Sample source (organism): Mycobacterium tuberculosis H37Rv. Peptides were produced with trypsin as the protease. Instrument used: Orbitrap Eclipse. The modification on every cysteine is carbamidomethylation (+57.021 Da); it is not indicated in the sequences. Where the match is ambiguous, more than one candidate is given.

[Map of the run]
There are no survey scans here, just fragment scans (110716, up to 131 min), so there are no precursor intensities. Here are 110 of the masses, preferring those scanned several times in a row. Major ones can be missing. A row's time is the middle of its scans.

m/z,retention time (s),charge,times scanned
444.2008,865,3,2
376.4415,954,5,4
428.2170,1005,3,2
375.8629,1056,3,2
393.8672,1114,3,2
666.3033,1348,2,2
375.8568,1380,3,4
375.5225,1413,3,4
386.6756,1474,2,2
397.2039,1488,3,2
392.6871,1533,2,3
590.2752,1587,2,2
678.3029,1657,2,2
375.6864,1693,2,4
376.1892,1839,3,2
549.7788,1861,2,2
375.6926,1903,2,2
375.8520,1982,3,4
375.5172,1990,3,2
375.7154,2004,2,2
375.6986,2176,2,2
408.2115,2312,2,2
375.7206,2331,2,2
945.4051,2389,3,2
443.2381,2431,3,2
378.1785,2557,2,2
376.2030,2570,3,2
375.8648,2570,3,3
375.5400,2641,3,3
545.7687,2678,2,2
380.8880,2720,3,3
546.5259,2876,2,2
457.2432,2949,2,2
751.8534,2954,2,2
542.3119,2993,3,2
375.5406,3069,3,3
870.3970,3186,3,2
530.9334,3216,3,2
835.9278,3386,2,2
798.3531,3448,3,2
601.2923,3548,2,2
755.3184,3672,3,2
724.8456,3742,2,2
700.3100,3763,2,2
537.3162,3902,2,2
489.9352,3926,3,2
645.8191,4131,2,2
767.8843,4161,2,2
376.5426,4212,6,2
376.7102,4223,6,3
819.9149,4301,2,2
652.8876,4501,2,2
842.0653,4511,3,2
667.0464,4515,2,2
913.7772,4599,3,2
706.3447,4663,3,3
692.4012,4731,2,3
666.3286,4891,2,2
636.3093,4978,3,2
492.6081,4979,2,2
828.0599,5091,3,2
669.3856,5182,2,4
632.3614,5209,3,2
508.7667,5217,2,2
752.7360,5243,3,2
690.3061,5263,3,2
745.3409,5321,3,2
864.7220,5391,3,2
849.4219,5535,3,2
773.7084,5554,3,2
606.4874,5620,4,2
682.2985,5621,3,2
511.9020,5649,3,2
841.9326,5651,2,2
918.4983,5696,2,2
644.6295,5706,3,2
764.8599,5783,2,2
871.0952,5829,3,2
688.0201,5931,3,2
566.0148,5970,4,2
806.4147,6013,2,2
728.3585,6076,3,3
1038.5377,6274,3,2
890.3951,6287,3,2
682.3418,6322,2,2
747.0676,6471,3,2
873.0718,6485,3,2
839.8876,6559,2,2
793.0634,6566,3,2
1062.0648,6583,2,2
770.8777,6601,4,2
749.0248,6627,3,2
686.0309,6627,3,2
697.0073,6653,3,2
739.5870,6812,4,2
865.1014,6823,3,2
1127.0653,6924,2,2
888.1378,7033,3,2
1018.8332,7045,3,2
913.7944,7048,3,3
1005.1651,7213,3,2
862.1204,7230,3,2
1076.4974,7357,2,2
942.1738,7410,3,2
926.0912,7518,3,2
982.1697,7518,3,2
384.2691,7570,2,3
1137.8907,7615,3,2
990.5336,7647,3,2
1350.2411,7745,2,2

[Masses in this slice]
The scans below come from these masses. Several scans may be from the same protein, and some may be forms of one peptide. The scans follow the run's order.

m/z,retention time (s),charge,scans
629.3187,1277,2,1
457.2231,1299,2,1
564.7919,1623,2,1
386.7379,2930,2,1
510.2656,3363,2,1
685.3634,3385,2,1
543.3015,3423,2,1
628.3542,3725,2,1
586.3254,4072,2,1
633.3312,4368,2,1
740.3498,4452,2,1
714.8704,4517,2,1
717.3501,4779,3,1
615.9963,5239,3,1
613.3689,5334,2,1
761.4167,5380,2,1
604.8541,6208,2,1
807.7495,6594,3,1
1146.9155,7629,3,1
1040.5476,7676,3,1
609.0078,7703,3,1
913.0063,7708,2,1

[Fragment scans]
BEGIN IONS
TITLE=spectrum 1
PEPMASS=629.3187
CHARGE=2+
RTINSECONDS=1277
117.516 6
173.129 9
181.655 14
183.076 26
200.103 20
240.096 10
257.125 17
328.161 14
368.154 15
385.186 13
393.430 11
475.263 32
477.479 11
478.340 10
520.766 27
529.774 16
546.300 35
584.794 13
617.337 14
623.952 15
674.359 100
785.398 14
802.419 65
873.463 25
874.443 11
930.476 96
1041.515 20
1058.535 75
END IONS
Suggested sequence: AQQGAQGAAGSGVR - 99%
Labelled peaks:
- 674.359: y8
- 930.476: y11
- 1058.535: y12
- 802.419: y9
- 546.300: y6
- 475.263: y5
- 520.766: y12-H2O^2+
- 183.076: b2-NH3
- 873.463: y10
- 1041.515: y12-NH3
- 200.103: b2
- 257.125: int(QQ)
- 529.774: y12^2+
- 368.154: b4-NH3
- 617.337: y7
- 785.398: y9-NH3
- 328.161: b3
- 584.794: y13-H2O^2+
- 385.186: b4

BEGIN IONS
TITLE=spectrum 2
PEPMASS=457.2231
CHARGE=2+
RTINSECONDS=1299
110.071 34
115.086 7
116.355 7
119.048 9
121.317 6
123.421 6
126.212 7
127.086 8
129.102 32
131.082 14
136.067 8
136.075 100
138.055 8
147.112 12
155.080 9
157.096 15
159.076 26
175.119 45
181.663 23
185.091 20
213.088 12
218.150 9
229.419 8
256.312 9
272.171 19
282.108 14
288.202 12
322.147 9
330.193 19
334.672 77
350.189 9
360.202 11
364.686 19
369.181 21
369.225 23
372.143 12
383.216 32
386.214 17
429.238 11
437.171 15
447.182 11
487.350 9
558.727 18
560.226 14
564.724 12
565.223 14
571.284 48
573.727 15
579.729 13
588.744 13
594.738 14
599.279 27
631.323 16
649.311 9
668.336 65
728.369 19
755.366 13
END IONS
Suggested sequence: TGSPDSPPR - 99%
Labelled peaks:
- 334.672: y6^2+
- 668.336: y6
- 571.284: y5
- 175.119: y1
- 159.076: b2
- 369.225: y3
- 369.181: y7-H2O^2+
- 272.171: y2
- 131.082: a2
- 755.366: y7

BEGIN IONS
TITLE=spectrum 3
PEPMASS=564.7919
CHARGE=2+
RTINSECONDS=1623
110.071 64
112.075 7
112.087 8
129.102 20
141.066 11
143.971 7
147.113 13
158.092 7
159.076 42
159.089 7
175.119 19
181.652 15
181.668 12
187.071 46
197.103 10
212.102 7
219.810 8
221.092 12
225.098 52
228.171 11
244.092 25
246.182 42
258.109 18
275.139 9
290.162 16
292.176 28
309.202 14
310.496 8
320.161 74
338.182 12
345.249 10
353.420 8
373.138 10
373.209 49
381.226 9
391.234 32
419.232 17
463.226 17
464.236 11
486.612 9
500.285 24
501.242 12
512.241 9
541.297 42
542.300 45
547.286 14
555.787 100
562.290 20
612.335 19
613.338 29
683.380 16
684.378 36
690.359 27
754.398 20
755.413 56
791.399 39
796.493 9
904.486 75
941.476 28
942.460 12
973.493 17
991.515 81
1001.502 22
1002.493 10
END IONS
Suggested sequence: HSLTQVGSSGR - 99%
Labelled peaks:
- 555.787: precursor-H2O^2+
- 991.515: y10
- 904.486: y9
- 110.071: immonium H
- 225.098: b2
- 791.399: y8
- 690.359: y7
- 562.290: y6
- 175.119: y1
- 463.226: y5
- 973.493: y10-H2O
- 338.182: b3
- 197.103: a2
- 275.139: b5-H2O^2+
- 112.087: immonium R-NH3
- 158.092: y1-NH3
Probably mixed in: DAGEAAAPAPEK, charge 2, m/z 563.77; its peaks: y1 147.113, b2 187.071, b3 244.092, b4 373.138, y3 373.209, y5 541.297, y6 612.335

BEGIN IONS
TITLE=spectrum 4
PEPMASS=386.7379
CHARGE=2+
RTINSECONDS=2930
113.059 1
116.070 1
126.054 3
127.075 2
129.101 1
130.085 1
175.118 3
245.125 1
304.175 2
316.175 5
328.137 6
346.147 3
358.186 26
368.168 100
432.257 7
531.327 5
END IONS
Suggested sequence: GAIVGLSR - 90%
Labelled peaks:
- 432.257: y4
- 531.327: y5
- 175.118: y1
- 245.125: y2-NH3

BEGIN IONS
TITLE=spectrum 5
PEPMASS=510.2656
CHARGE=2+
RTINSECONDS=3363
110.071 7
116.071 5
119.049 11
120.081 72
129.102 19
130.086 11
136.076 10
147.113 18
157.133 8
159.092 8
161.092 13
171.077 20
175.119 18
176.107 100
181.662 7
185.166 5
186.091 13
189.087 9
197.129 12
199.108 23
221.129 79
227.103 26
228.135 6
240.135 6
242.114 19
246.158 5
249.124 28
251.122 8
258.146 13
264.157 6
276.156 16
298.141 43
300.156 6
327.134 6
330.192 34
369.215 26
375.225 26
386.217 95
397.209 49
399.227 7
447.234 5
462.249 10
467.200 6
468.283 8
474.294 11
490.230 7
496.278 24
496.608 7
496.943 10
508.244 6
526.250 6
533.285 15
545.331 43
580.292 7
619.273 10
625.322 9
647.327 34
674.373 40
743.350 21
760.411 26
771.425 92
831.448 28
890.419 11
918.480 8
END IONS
Suggested sequence: TSALNATWR - 99%
Labelled peaks:
- 647.327: y5
- 831.448: y7
- 760.411: y6
- 171.077: b2-H2O
- 242.114: b3-H2O
- 175.119: y1
- 533.285: y4
- 161.092: a2
- 462.249: y3
- 189.087: b2
- 159.092: immonium W
- 918.480: y8
Probably mixed in: FTPEAVVEK, charge 2, m/z 510.27; its peaks: y1 147.113, b2 249.124, y2 276.156, y3 375.225, y4 474.294, y5 545.331, y6 674.373, y7 771.425

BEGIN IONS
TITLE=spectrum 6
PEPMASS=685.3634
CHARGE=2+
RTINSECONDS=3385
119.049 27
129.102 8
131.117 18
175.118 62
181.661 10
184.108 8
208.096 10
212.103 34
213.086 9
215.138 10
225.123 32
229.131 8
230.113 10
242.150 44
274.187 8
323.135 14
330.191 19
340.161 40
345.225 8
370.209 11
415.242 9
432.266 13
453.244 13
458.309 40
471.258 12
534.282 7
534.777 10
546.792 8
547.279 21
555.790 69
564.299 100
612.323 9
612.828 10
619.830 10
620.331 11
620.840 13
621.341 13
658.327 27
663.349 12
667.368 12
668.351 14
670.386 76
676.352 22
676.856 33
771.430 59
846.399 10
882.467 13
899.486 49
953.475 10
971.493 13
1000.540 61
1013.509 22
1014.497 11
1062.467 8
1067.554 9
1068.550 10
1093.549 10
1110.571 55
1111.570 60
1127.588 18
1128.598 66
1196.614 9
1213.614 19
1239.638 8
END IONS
Suggested sequence: unassigned
Part of the spectrum fits: LQQTQTPDLAVR, charge 2, m/z 685.38; its peaks: y1 175.118, b2 242.150, y2 274.187, y3 345.225, b3 370.209, y4 458.309, b4 471.258, y6 670.386, y7 771.430, y9 1000.540, y10 1128.598

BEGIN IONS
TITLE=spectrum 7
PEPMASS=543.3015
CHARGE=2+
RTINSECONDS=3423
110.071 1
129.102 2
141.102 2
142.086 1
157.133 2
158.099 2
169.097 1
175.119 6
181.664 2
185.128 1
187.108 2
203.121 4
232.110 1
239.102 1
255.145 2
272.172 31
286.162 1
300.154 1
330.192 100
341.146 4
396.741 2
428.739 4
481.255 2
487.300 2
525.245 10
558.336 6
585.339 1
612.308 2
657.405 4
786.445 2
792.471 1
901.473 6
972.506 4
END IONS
Suggested sequence: IADEVAALQR - 99%
Labelled peaks:
- 558.336: y5
- 901.473: y8
- 175.119: y1
- 972.506: y9
- 657.405: y6
- 157.133: a2
- 786.445: y7
- 487.300: y4
- 185.128: b2
- 300.154: b3

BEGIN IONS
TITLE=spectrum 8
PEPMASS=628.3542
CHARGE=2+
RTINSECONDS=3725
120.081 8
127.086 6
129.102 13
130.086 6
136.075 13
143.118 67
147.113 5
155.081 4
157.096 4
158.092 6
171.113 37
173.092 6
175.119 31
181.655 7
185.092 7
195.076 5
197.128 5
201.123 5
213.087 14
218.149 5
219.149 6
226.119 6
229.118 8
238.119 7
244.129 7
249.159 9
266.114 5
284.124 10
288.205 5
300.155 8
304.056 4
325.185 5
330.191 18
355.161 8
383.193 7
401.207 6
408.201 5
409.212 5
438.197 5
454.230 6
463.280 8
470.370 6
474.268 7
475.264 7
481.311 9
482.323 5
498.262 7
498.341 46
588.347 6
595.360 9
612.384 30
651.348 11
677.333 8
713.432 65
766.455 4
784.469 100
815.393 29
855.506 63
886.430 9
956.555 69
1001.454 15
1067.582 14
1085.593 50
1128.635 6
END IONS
Suggested sequence: AVETAATNPLIR - 99%
Labelled peaks:
- 784.469: y7
- 956.555: y9
- 143.118: a2
- 713.432: y6
- 855.506: y8
- 1085.593: y10
- 498.341: y4
- 171.113: b2
- 175.119: y1
- 612.384: y5
- 1067.582: y10-H2O
- 481.311: y4-NH3
- 595.360: y5-NH3
- 300.155: b3
- 229.118: int(VE)
- 383.193: b4-H2O
- 244.129: int(TAA)
- 454.230: b5-H2O
- 226.119: int(TAA-H2O)
- 401.207: b4
- 173.092: int(TA)
- 158.092: y1-NH3
- 325.185: int(NPL)
- 201.123: int(VE-CO)
- 288.205: y2
- 155.081: int(TA-H2O)
- 766.455: y7-H2O
Probably mixed in: GVVDAPEDALDR, charge 2, m/z 628.81; its peaks: b2 157.096, y4 474.268, y7 815.393, y8 886.430, y9 1001.454

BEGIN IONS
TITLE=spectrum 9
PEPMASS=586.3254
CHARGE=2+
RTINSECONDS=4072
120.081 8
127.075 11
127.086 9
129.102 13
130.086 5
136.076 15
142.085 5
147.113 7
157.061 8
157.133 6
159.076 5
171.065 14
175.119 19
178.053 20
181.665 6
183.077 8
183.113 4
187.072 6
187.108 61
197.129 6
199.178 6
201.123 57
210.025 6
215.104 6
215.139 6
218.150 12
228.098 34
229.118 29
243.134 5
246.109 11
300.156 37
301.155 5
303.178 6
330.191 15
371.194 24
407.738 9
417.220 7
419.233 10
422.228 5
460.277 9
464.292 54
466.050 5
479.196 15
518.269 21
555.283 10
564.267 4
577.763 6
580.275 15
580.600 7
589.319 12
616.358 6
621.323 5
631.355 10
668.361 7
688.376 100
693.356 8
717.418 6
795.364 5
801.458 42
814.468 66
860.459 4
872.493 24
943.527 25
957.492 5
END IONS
Suggested sequence: DIAALGITNQR - 99%
Labelled peaks:
- 688.376: y6
- 201.123: a2
- 801.458: y7
- 300.156: b3
- 229.118: b2
- 943.527: y9
- 872.493: y8
- 371.194: b4
- 518.269: y4
- 175.119: y1
- 631.355: y5
- 417.220: y3
- 303.178: y2
- 197.129: int(IT-H2O)
- 215.139: int(IT)
Probably mixed in: SSALPTGVEALK, charge 2, m/z 586.83; its peaks: y1 147.113, b3 246.109, y4 460.277, y7 717.418, y8 814.468

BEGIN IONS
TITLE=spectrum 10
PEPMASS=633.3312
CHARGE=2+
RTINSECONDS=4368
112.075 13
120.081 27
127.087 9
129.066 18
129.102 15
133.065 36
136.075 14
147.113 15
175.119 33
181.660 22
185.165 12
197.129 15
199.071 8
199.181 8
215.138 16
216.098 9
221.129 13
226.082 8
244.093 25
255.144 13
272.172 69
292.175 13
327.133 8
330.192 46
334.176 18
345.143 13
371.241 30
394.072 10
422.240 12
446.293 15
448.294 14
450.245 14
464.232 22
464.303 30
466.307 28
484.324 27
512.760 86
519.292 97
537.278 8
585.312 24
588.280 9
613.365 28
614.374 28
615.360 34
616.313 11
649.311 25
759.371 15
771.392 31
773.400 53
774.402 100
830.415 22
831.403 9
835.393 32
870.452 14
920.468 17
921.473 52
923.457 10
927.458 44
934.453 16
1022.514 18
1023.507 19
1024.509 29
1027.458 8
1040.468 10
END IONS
Suggested sequence: AGLPPATYFSGGK - 99%
Labelled peaks:
- 512.760: y10^2+
- 927.458: y9
- 1024.509: y10
- 120.081: immonium F
- 464.232: y9^2+
- 129.066: b2
- 759.371: y7
- 129.102: y1-H2O
- 147.113: y1
- 136.075: immonium Y

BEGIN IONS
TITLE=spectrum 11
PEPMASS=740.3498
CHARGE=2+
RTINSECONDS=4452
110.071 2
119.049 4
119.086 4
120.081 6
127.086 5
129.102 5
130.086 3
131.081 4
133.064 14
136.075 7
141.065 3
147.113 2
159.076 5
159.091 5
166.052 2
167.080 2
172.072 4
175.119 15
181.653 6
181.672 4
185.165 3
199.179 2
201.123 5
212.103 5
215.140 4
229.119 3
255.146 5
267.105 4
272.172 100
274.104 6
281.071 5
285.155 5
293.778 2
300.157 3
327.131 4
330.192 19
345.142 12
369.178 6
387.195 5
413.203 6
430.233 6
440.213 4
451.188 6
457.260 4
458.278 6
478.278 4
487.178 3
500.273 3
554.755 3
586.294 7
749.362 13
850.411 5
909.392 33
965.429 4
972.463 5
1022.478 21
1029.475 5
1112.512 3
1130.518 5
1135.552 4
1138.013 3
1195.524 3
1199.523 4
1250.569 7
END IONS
Suggested sequence: ASADLLCYAQDPR - 99%
Labelled peaks:
- 272.172: y2
- 909.392: y7
- 1022.478: y8
- 175.119: y1
- 749.362: y6
- 345.142: b4
- 136.075: immonium Y
- 586.294: y5
- 1250.569: y10
- 274.104: int(SAD)
- 159.076: b2
- 387.195: y3
- 212.103: b3-H2O
- 201.123: int(DL-CO)
- 255.146: y2-NH3
- 1135.552: y9
- 440.213: b5-H2O
- 965.429: b9
- 131.081: a2
- 327.131: b4-H2O
- 300.157: int(ADL)
- 141.065: b2-H2O
- 229.119: int(DL)

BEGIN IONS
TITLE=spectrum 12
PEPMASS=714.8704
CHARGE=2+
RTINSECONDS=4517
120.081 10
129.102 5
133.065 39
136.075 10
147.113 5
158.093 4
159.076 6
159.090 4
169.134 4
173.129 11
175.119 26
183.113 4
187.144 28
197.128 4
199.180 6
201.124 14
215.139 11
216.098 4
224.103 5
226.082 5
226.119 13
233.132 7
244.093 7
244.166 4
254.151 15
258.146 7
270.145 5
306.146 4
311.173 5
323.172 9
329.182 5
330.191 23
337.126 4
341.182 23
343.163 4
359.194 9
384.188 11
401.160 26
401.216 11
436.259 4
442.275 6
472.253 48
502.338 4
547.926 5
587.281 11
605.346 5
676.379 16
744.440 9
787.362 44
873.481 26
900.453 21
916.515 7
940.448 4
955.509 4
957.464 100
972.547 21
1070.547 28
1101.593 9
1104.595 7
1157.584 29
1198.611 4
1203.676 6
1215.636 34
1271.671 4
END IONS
Suggested sequence: ASISLGLAEDAPER - 99%
Labelled peaks:
- 957.464: y9
- 472.253: y4
- 787.362: y7
- 1157.584: y11
- 1070.547: y10
- 175.119: y1
- 341.182: b4-H2O
- 900.453: y8
- 254.151: b3-H2O
- 201.124: int(SI)
- 587.281: y5
- 173.129: int(SI-CO)
- 384.188: y3-NH3
- 401.216: y3
- 359.194: b4
- 258.146: int(SLG)
- 159.076: b2
- 183.113: int(SI-H2O)
- 244.166: a3
- 158.093: y1-NH3
- 940.448: y9-NH3

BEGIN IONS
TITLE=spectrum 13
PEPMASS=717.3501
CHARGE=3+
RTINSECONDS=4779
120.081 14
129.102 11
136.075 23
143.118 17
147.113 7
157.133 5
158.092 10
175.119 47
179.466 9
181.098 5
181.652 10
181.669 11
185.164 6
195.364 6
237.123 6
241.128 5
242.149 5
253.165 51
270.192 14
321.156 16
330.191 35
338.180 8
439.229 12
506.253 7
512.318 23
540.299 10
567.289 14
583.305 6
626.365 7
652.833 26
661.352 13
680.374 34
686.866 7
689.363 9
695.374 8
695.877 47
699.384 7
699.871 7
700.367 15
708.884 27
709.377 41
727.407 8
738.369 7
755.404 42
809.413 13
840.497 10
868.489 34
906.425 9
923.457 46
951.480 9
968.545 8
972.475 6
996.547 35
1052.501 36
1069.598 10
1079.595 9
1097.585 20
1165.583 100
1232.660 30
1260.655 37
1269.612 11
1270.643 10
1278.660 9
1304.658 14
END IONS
Suggested sequence: unassigned

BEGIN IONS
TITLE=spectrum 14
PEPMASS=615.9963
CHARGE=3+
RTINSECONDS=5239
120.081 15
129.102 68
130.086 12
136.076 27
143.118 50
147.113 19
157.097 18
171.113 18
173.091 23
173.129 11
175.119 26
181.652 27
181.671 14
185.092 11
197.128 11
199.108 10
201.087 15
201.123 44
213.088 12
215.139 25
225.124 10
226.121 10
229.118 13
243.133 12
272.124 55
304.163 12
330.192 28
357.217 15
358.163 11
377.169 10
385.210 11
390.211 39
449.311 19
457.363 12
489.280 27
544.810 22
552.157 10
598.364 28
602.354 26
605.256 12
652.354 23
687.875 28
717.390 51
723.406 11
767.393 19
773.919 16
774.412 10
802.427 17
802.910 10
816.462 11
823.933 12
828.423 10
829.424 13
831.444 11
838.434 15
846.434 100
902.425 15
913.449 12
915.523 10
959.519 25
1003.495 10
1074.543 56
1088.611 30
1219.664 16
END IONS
Suggested sequence: AVETAATNPLIRDEFAK - 90%
Labelled peaks:
- 129.102: y1-H2O
- 143.118: a2
- 201.123: y2-NH3
- 1088.611: y9
- 687.875: y12^2+
- 652.354: y11^2+
- 544.810: y9^2+
- 147.113: y1
- 171.113: b2
- 773.919: y14^2+
- 838.434: y15^2+
- 120.081: immonium F
- 829.424: y15-H2O^2+
- 130.086: y1-NH3
Probably mixed in: GVDIEDLVSQR, charge 2, m/z 615.82; its peaks: b2 157.097, y1 175.119, b3 272.124, b4 385.210, y3 390.211, y4 489.280, y6 717.390, y7 846.434, y8 959.519, y9 1074.543

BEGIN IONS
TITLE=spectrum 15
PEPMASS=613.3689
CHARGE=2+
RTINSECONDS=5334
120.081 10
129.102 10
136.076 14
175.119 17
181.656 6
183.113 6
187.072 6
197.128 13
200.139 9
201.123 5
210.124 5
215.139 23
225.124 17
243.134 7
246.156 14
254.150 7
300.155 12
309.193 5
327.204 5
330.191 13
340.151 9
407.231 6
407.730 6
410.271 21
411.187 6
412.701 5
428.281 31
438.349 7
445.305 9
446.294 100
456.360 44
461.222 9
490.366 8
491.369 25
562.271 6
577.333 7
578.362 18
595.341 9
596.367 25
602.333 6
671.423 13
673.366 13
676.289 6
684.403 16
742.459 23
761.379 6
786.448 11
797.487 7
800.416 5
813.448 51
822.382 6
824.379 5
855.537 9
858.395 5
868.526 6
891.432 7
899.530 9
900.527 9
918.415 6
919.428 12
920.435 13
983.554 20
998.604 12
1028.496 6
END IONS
Suggested sequence: QVVILAAGLDAR - 90%
Labelled peaks:
- 175.119: y1
- 246.156: y2
- 673.366: y7
- 998.604: y10
- 786.448: y8
- 200.139: a2
- 900.527: y9 13C
- 899.530: y9
- 602.333: y6
- 309.193: b3-H2O
- 210.124: b2-H2O
- 327.204: b3

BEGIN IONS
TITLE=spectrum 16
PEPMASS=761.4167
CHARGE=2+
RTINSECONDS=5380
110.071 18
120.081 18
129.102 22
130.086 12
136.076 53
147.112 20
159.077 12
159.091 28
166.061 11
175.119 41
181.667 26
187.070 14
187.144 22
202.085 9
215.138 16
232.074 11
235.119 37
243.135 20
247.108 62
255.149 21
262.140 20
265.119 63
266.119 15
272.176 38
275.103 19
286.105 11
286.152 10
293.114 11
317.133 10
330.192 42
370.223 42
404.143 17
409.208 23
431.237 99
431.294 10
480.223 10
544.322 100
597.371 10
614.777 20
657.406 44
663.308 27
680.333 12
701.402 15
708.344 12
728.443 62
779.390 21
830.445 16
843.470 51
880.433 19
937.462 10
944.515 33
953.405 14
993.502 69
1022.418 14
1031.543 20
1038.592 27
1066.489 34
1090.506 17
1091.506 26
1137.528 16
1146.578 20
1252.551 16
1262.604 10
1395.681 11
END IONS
Suggested sequence: none found
Part of the spectrum fits: WLAEHAATGEADSTDALIGAQR, charge 3, m/z 761.71; its peaks: y1 175.119, y4 431.237, y5 544.322, y6 657.406, b6 708.344, y7 728.443, y8 843.470, b8 880.433, y9 944.515, y10 1031.543, b10 1066.489, b11 1137.528, y11 1146.578, b12 1252.551

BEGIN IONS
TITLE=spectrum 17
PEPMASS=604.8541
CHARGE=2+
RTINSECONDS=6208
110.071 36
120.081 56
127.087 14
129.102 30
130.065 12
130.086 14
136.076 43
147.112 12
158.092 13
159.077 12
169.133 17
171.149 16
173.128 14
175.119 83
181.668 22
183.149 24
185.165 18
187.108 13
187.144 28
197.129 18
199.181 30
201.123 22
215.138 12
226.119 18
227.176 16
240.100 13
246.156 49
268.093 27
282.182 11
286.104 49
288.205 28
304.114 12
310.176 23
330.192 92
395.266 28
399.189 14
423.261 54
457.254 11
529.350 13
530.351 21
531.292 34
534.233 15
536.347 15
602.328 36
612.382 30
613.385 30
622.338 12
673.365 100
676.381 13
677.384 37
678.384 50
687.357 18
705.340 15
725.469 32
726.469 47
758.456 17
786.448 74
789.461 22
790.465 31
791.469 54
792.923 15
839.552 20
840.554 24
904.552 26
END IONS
Compared with scan 15, the neutral mass is about 17.03 Da lighter. Recurring here: scan 15's y1, y2, y6, y7 and y8. Shifted by that mass: that scan's b3 to 310.176.
Suggested sequence: (-17.03)-QVVILAAGLDAR - 99%
Labelled peaks:
- 673.365: y7
- 175.119: y1
- 786.448: y8
- 423.261: b4
- 246.156: y2
- 602.328: y6
- 531.292: y5
- 395.266: a4
- 310.176: b3
- 536.347: b5
- 158.092: y1-NH3
- 282.182: a3

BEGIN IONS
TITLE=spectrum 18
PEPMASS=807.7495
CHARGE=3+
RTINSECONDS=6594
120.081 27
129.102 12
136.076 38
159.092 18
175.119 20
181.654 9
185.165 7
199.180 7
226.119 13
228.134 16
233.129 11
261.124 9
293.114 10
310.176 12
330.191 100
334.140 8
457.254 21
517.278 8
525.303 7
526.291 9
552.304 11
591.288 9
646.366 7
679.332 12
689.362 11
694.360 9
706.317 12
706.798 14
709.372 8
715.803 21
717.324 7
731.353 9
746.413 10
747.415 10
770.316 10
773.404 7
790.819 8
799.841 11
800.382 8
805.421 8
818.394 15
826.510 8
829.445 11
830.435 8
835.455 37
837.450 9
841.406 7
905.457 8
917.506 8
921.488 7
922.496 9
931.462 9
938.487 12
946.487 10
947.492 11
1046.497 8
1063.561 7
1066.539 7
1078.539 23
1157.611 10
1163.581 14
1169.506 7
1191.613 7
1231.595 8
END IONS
Suggested sequence: LNWPAGTVVYEIDQPSVLEYK - 90%
Labelled peaks:
- 136.076: immonium Y
- 835.455: y7
- 1078.539: y9
- 159.092: immonium W
- 228.134: b2
- 226.119: int(PAG)
- 129.102: y1-H2O
- 310.176: y2
- 947.492: y8-NH3 13C
- 552.304: y4
- 946.487: y8-NH3
- 525.303: int(PAGTVV)
- 1191.613: y10
- 921.488: b9-NH3

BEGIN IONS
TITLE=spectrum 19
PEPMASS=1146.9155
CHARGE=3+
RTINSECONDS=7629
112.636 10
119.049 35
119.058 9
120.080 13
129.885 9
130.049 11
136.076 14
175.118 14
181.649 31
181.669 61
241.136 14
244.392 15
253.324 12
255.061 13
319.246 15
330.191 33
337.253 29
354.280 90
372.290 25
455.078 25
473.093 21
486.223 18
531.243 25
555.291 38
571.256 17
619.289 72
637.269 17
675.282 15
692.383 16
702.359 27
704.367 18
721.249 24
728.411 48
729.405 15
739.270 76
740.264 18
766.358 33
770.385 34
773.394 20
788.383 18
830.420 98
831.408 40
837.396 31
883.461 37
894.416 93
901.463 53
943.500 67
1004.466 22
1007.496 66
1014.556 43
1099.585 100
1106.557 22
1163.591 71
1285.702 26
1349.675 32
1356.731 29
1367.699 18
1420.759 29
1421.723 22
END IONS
Suggested sequence: SGSDAIGSLLLGLYQEDGQLASVGVIGAFPM(+15.99)AER isolated at M+1 - 90%
Labelled peaks:
- 1099.585: y11-CH4SO
- 830.420: y8-CH4SO
- 894.416: y8
- 619.289: y5
- 1163.591: y11
- 943.500: y9-CH4SO
- 1007.496: y9
- 901.463: b10
- 1014.556: b11
- 555.291: y5-CH4SO
- 883.461: b10-H2O
- 766.358: y6
- 1349.675: y13
- 837.396: y7
- 1356.731: y14-CH4SO
- 702.359: y14-NH3^2+
- 1285.702: y13-CH4SO
- 531.243: b6
- 1106.557: y10
- 773.394: y7-CH4SO
- 788.383: b9
- 136.076: immonium Y
- 175.118: y1
- 120.080: immonium F

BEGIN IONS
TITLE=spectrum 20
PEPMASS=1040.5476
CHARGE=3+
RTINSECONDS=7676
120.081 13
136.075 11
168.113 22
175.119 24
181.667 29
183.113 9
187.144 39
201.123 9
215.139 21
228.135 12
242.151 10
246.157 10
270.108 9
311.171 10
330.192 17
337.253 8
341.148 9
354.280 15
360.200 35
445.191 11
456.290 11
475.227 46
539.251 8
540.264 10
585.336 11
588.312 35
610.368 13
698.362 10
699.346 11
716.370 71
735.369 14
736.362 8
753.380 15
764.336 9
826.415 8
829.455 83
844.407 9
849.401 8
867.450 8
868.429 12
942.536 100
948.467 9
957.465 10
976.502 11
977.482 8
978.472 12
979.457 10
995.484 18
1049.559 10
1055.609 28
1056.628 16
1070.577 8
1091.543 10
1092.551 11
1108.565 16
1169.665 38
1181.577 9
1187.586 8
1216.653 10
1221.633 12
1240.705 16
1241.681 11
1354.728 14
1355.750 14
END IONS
Suggested sequence: IIEDLRAQIFANTVDNARIVLQIDNAR plus a calcium ion in place of two protons (+37.947 Da), site not determined - 40%; or other - 60%
Labelled peaks:
- 829.455: y7
- 716.370: y6
- 475.227: y4
- 588.312: y5
- 360.200: y3
- 175.119: y1
- 753.380: b13-H2O^2+
- 1354.728: y24-H2O^2+
- 120.081: immonium F
- 699.346: y6-NH3
- 698.362: y6-H2O
- 246.157: y2
- 977.482: b8

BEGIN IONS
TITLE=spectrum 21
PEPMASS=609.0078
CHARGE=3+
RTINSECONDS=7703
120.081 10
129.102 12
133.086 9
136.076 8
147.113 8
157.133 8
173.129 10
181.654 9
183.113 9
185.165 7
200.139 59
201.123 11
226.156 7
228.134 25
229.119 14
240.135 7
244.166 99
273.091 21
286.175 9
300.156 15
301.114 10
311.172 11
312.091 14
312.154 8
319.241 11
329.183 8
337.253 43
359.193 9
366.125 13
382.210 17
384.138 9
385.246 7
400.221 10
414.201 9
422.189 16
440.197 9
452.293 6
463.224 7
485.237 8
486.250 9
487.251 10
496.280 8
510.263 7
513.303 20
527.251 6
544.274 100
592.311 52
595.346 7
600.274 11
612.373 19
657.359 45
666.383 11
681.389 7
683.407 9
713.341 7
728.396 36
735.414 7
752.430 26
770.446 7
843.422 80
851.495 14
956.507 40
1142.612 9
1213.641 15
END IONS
Suggested sequence: NLTAIVASVLDAIGQDPK - 99%
Labelled peaks:
- 544.274: y5
- 244.166: y2
- 843.422: y8
- 200.139: a2
- 657.359: y6
- 956.507: y9
- 728.396: y7
- 752.430: b8-H2O
- 228.134: b2
- 513.303: b5
- 612.373: b6
- 382.210: b4-H2O
- 300.156: int(LDA)
- 1213.641: y12
- 229.119: int(LD)
- 851.495: b9-H2O
- 129.102: y1-H2O
- 311.172: b3-H2O
- 666.383: b7-NH3
- 201.123: int(LD-CO)
- 301.114: int(GQD)
- 487.251: y4
- 400.221: b4
- 286.175: int(LTA)
- 414.201: int(IGQD)
- 683.407: b7
- 1142.612: y11
- 359.193: y3
- 312.154: b3-NH3
- 147.113: y1
- 329.183: b3
- 496.280: b5-NH3
- 770.446: b8
- 385.246: int(TAIV)
- 595.346: b6-NH3
- 226.156: y2-H2O
- 527.251: y5-NH3

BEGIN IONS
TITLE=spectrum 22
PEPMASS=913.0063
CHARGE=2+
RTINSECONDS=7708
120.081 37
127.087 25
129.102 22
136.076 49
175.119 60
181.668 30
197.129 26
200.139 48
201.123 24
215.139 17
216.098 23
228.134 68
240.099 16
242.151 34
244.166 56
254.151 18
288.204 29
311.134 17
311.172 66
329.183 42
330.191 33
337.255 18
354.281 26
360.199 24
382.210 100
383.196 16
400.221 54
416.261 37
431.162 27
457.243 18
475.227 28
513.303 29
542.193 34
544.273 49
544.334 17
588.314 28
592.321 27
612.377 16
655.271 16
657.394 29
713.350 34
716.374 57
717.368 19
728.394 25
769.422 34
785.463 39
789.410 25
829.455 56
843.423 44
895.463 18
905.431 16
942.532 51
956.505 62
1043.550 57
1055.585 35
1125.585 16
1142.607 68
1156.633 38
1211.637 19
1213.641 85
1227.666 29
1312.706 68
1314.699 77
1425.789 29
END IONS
The same neutral mass as scan 21, at another charge and at about the same time. The peaks in common include scan 21's b6, y2, y5, y7, y8, y9, y11 and y12.
Suggested sequence: NLTAIVASVLDAIGQDPK - 99%
Labelled peaks:
- 382.210: b4-H2O
- 1213.641: y12
- 228.134: b2
- 1312.706: y13
- 1142.607: y11
- 311.172: b3-H2O
- 956.505: y9
- 244.166: y2
- 400.221: b4
- 544.273: y5
- 200.139: a2
- 843.423: y8
- 329.183: b3
- 1055.585: y10
- 242.151: int(AIG)
- 1425.789: y14
- 513.303: b5
- 197.129: int(LT-H2O)
- 728.394: y7
- 129.102: y1-H2O
- 215.139: int(LT)
- 1125.585: y11-NH3
- 612.377: b6
- 383.196: b4-NH3

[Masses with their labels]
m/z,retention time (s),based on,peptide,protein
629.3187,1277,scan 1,AQQGAQGAAGSGVR,Rv2575
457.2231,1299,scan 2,TGSPDSPPR,menD
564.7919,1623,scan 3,HSLTQVGSSGR,Nuclease SbcCD subunit D (Q50699)
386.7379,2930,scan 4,GAIVGLSR,glpK
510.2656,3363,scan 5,TSALNATWR,menD
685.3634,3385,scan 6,unknown,-
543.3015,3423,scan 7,IADEVAALQR,Rv2915c
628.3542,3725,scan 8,AVETAATNPLIR,Rv0145
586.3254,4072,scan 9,DIAALGITNQR,glpK
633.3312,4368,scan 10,AGLPPATYFSGGK,glpK
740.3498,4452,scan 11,ASADLLCYAQDPR,Rv2915c
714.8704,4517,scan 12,ASISLGLAEDAPER,menD
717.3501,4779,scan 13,unknown,-
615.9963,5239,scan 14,AVETAATNPLIRDEFAK,Rv0145
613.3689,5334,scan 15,QVVILAAGLDAR,Rv0145
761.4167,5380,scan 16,unknown,-
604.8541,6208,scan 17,(-17.03)-QVVILAAGLDAR,Rv0145
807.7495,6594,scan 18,LNWPAGTVVYEIDQPSVLEYK,Rv0145
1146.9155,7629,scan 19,SGSDAIGSLLLGLYQEDGQLASVGVIGAFPM(+15.99)AER isolated at M+1,ligC
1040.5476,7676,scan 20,"IIEDLRAQIFANTVDNARIVLQIDNAR, carrying a calcium ion in place of two protons (+37.947 Da) at an undetermined site (only a guess)",-
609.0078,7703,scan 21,NLTAIVASVLDAIGQDPK,stf0
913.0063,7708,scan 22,NLTAIVASVLDAIGQDPK,stf0

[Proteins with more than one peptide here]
- Scans 2, 5 and 12: 3 peptides of 2-succinyl-5-enolpyruvyl-6-hydroxy-3-cyclohexene-1-carboxylate synthase (menD, P9WK11). These scans cover residues 132-154 and 425-433 of its 554 residues.
- Scans 4, 9 and 10: 3 peptides of Glycerol kinase (glpK, P9WPK1). These scans cover residues 84-94, 139-151 and 379-386 of its 517 residues.
- Scans 7 and 11: 2 peptides of Uncharacterized protein Rv2915c (Rv2915c, P9WL23). These scans cover residues 299-308 and 337-349 of its 370 residues.
- Scans 8, 14, 15, 17 and 18: 4 peptides of Putative S-adenosyl-L-methionine-dependent methyltransferase Rv0145 (Rv0145, P9WFJ1). These scans cover residues 33-49, 108-119 and 123-143 of its 311 residues.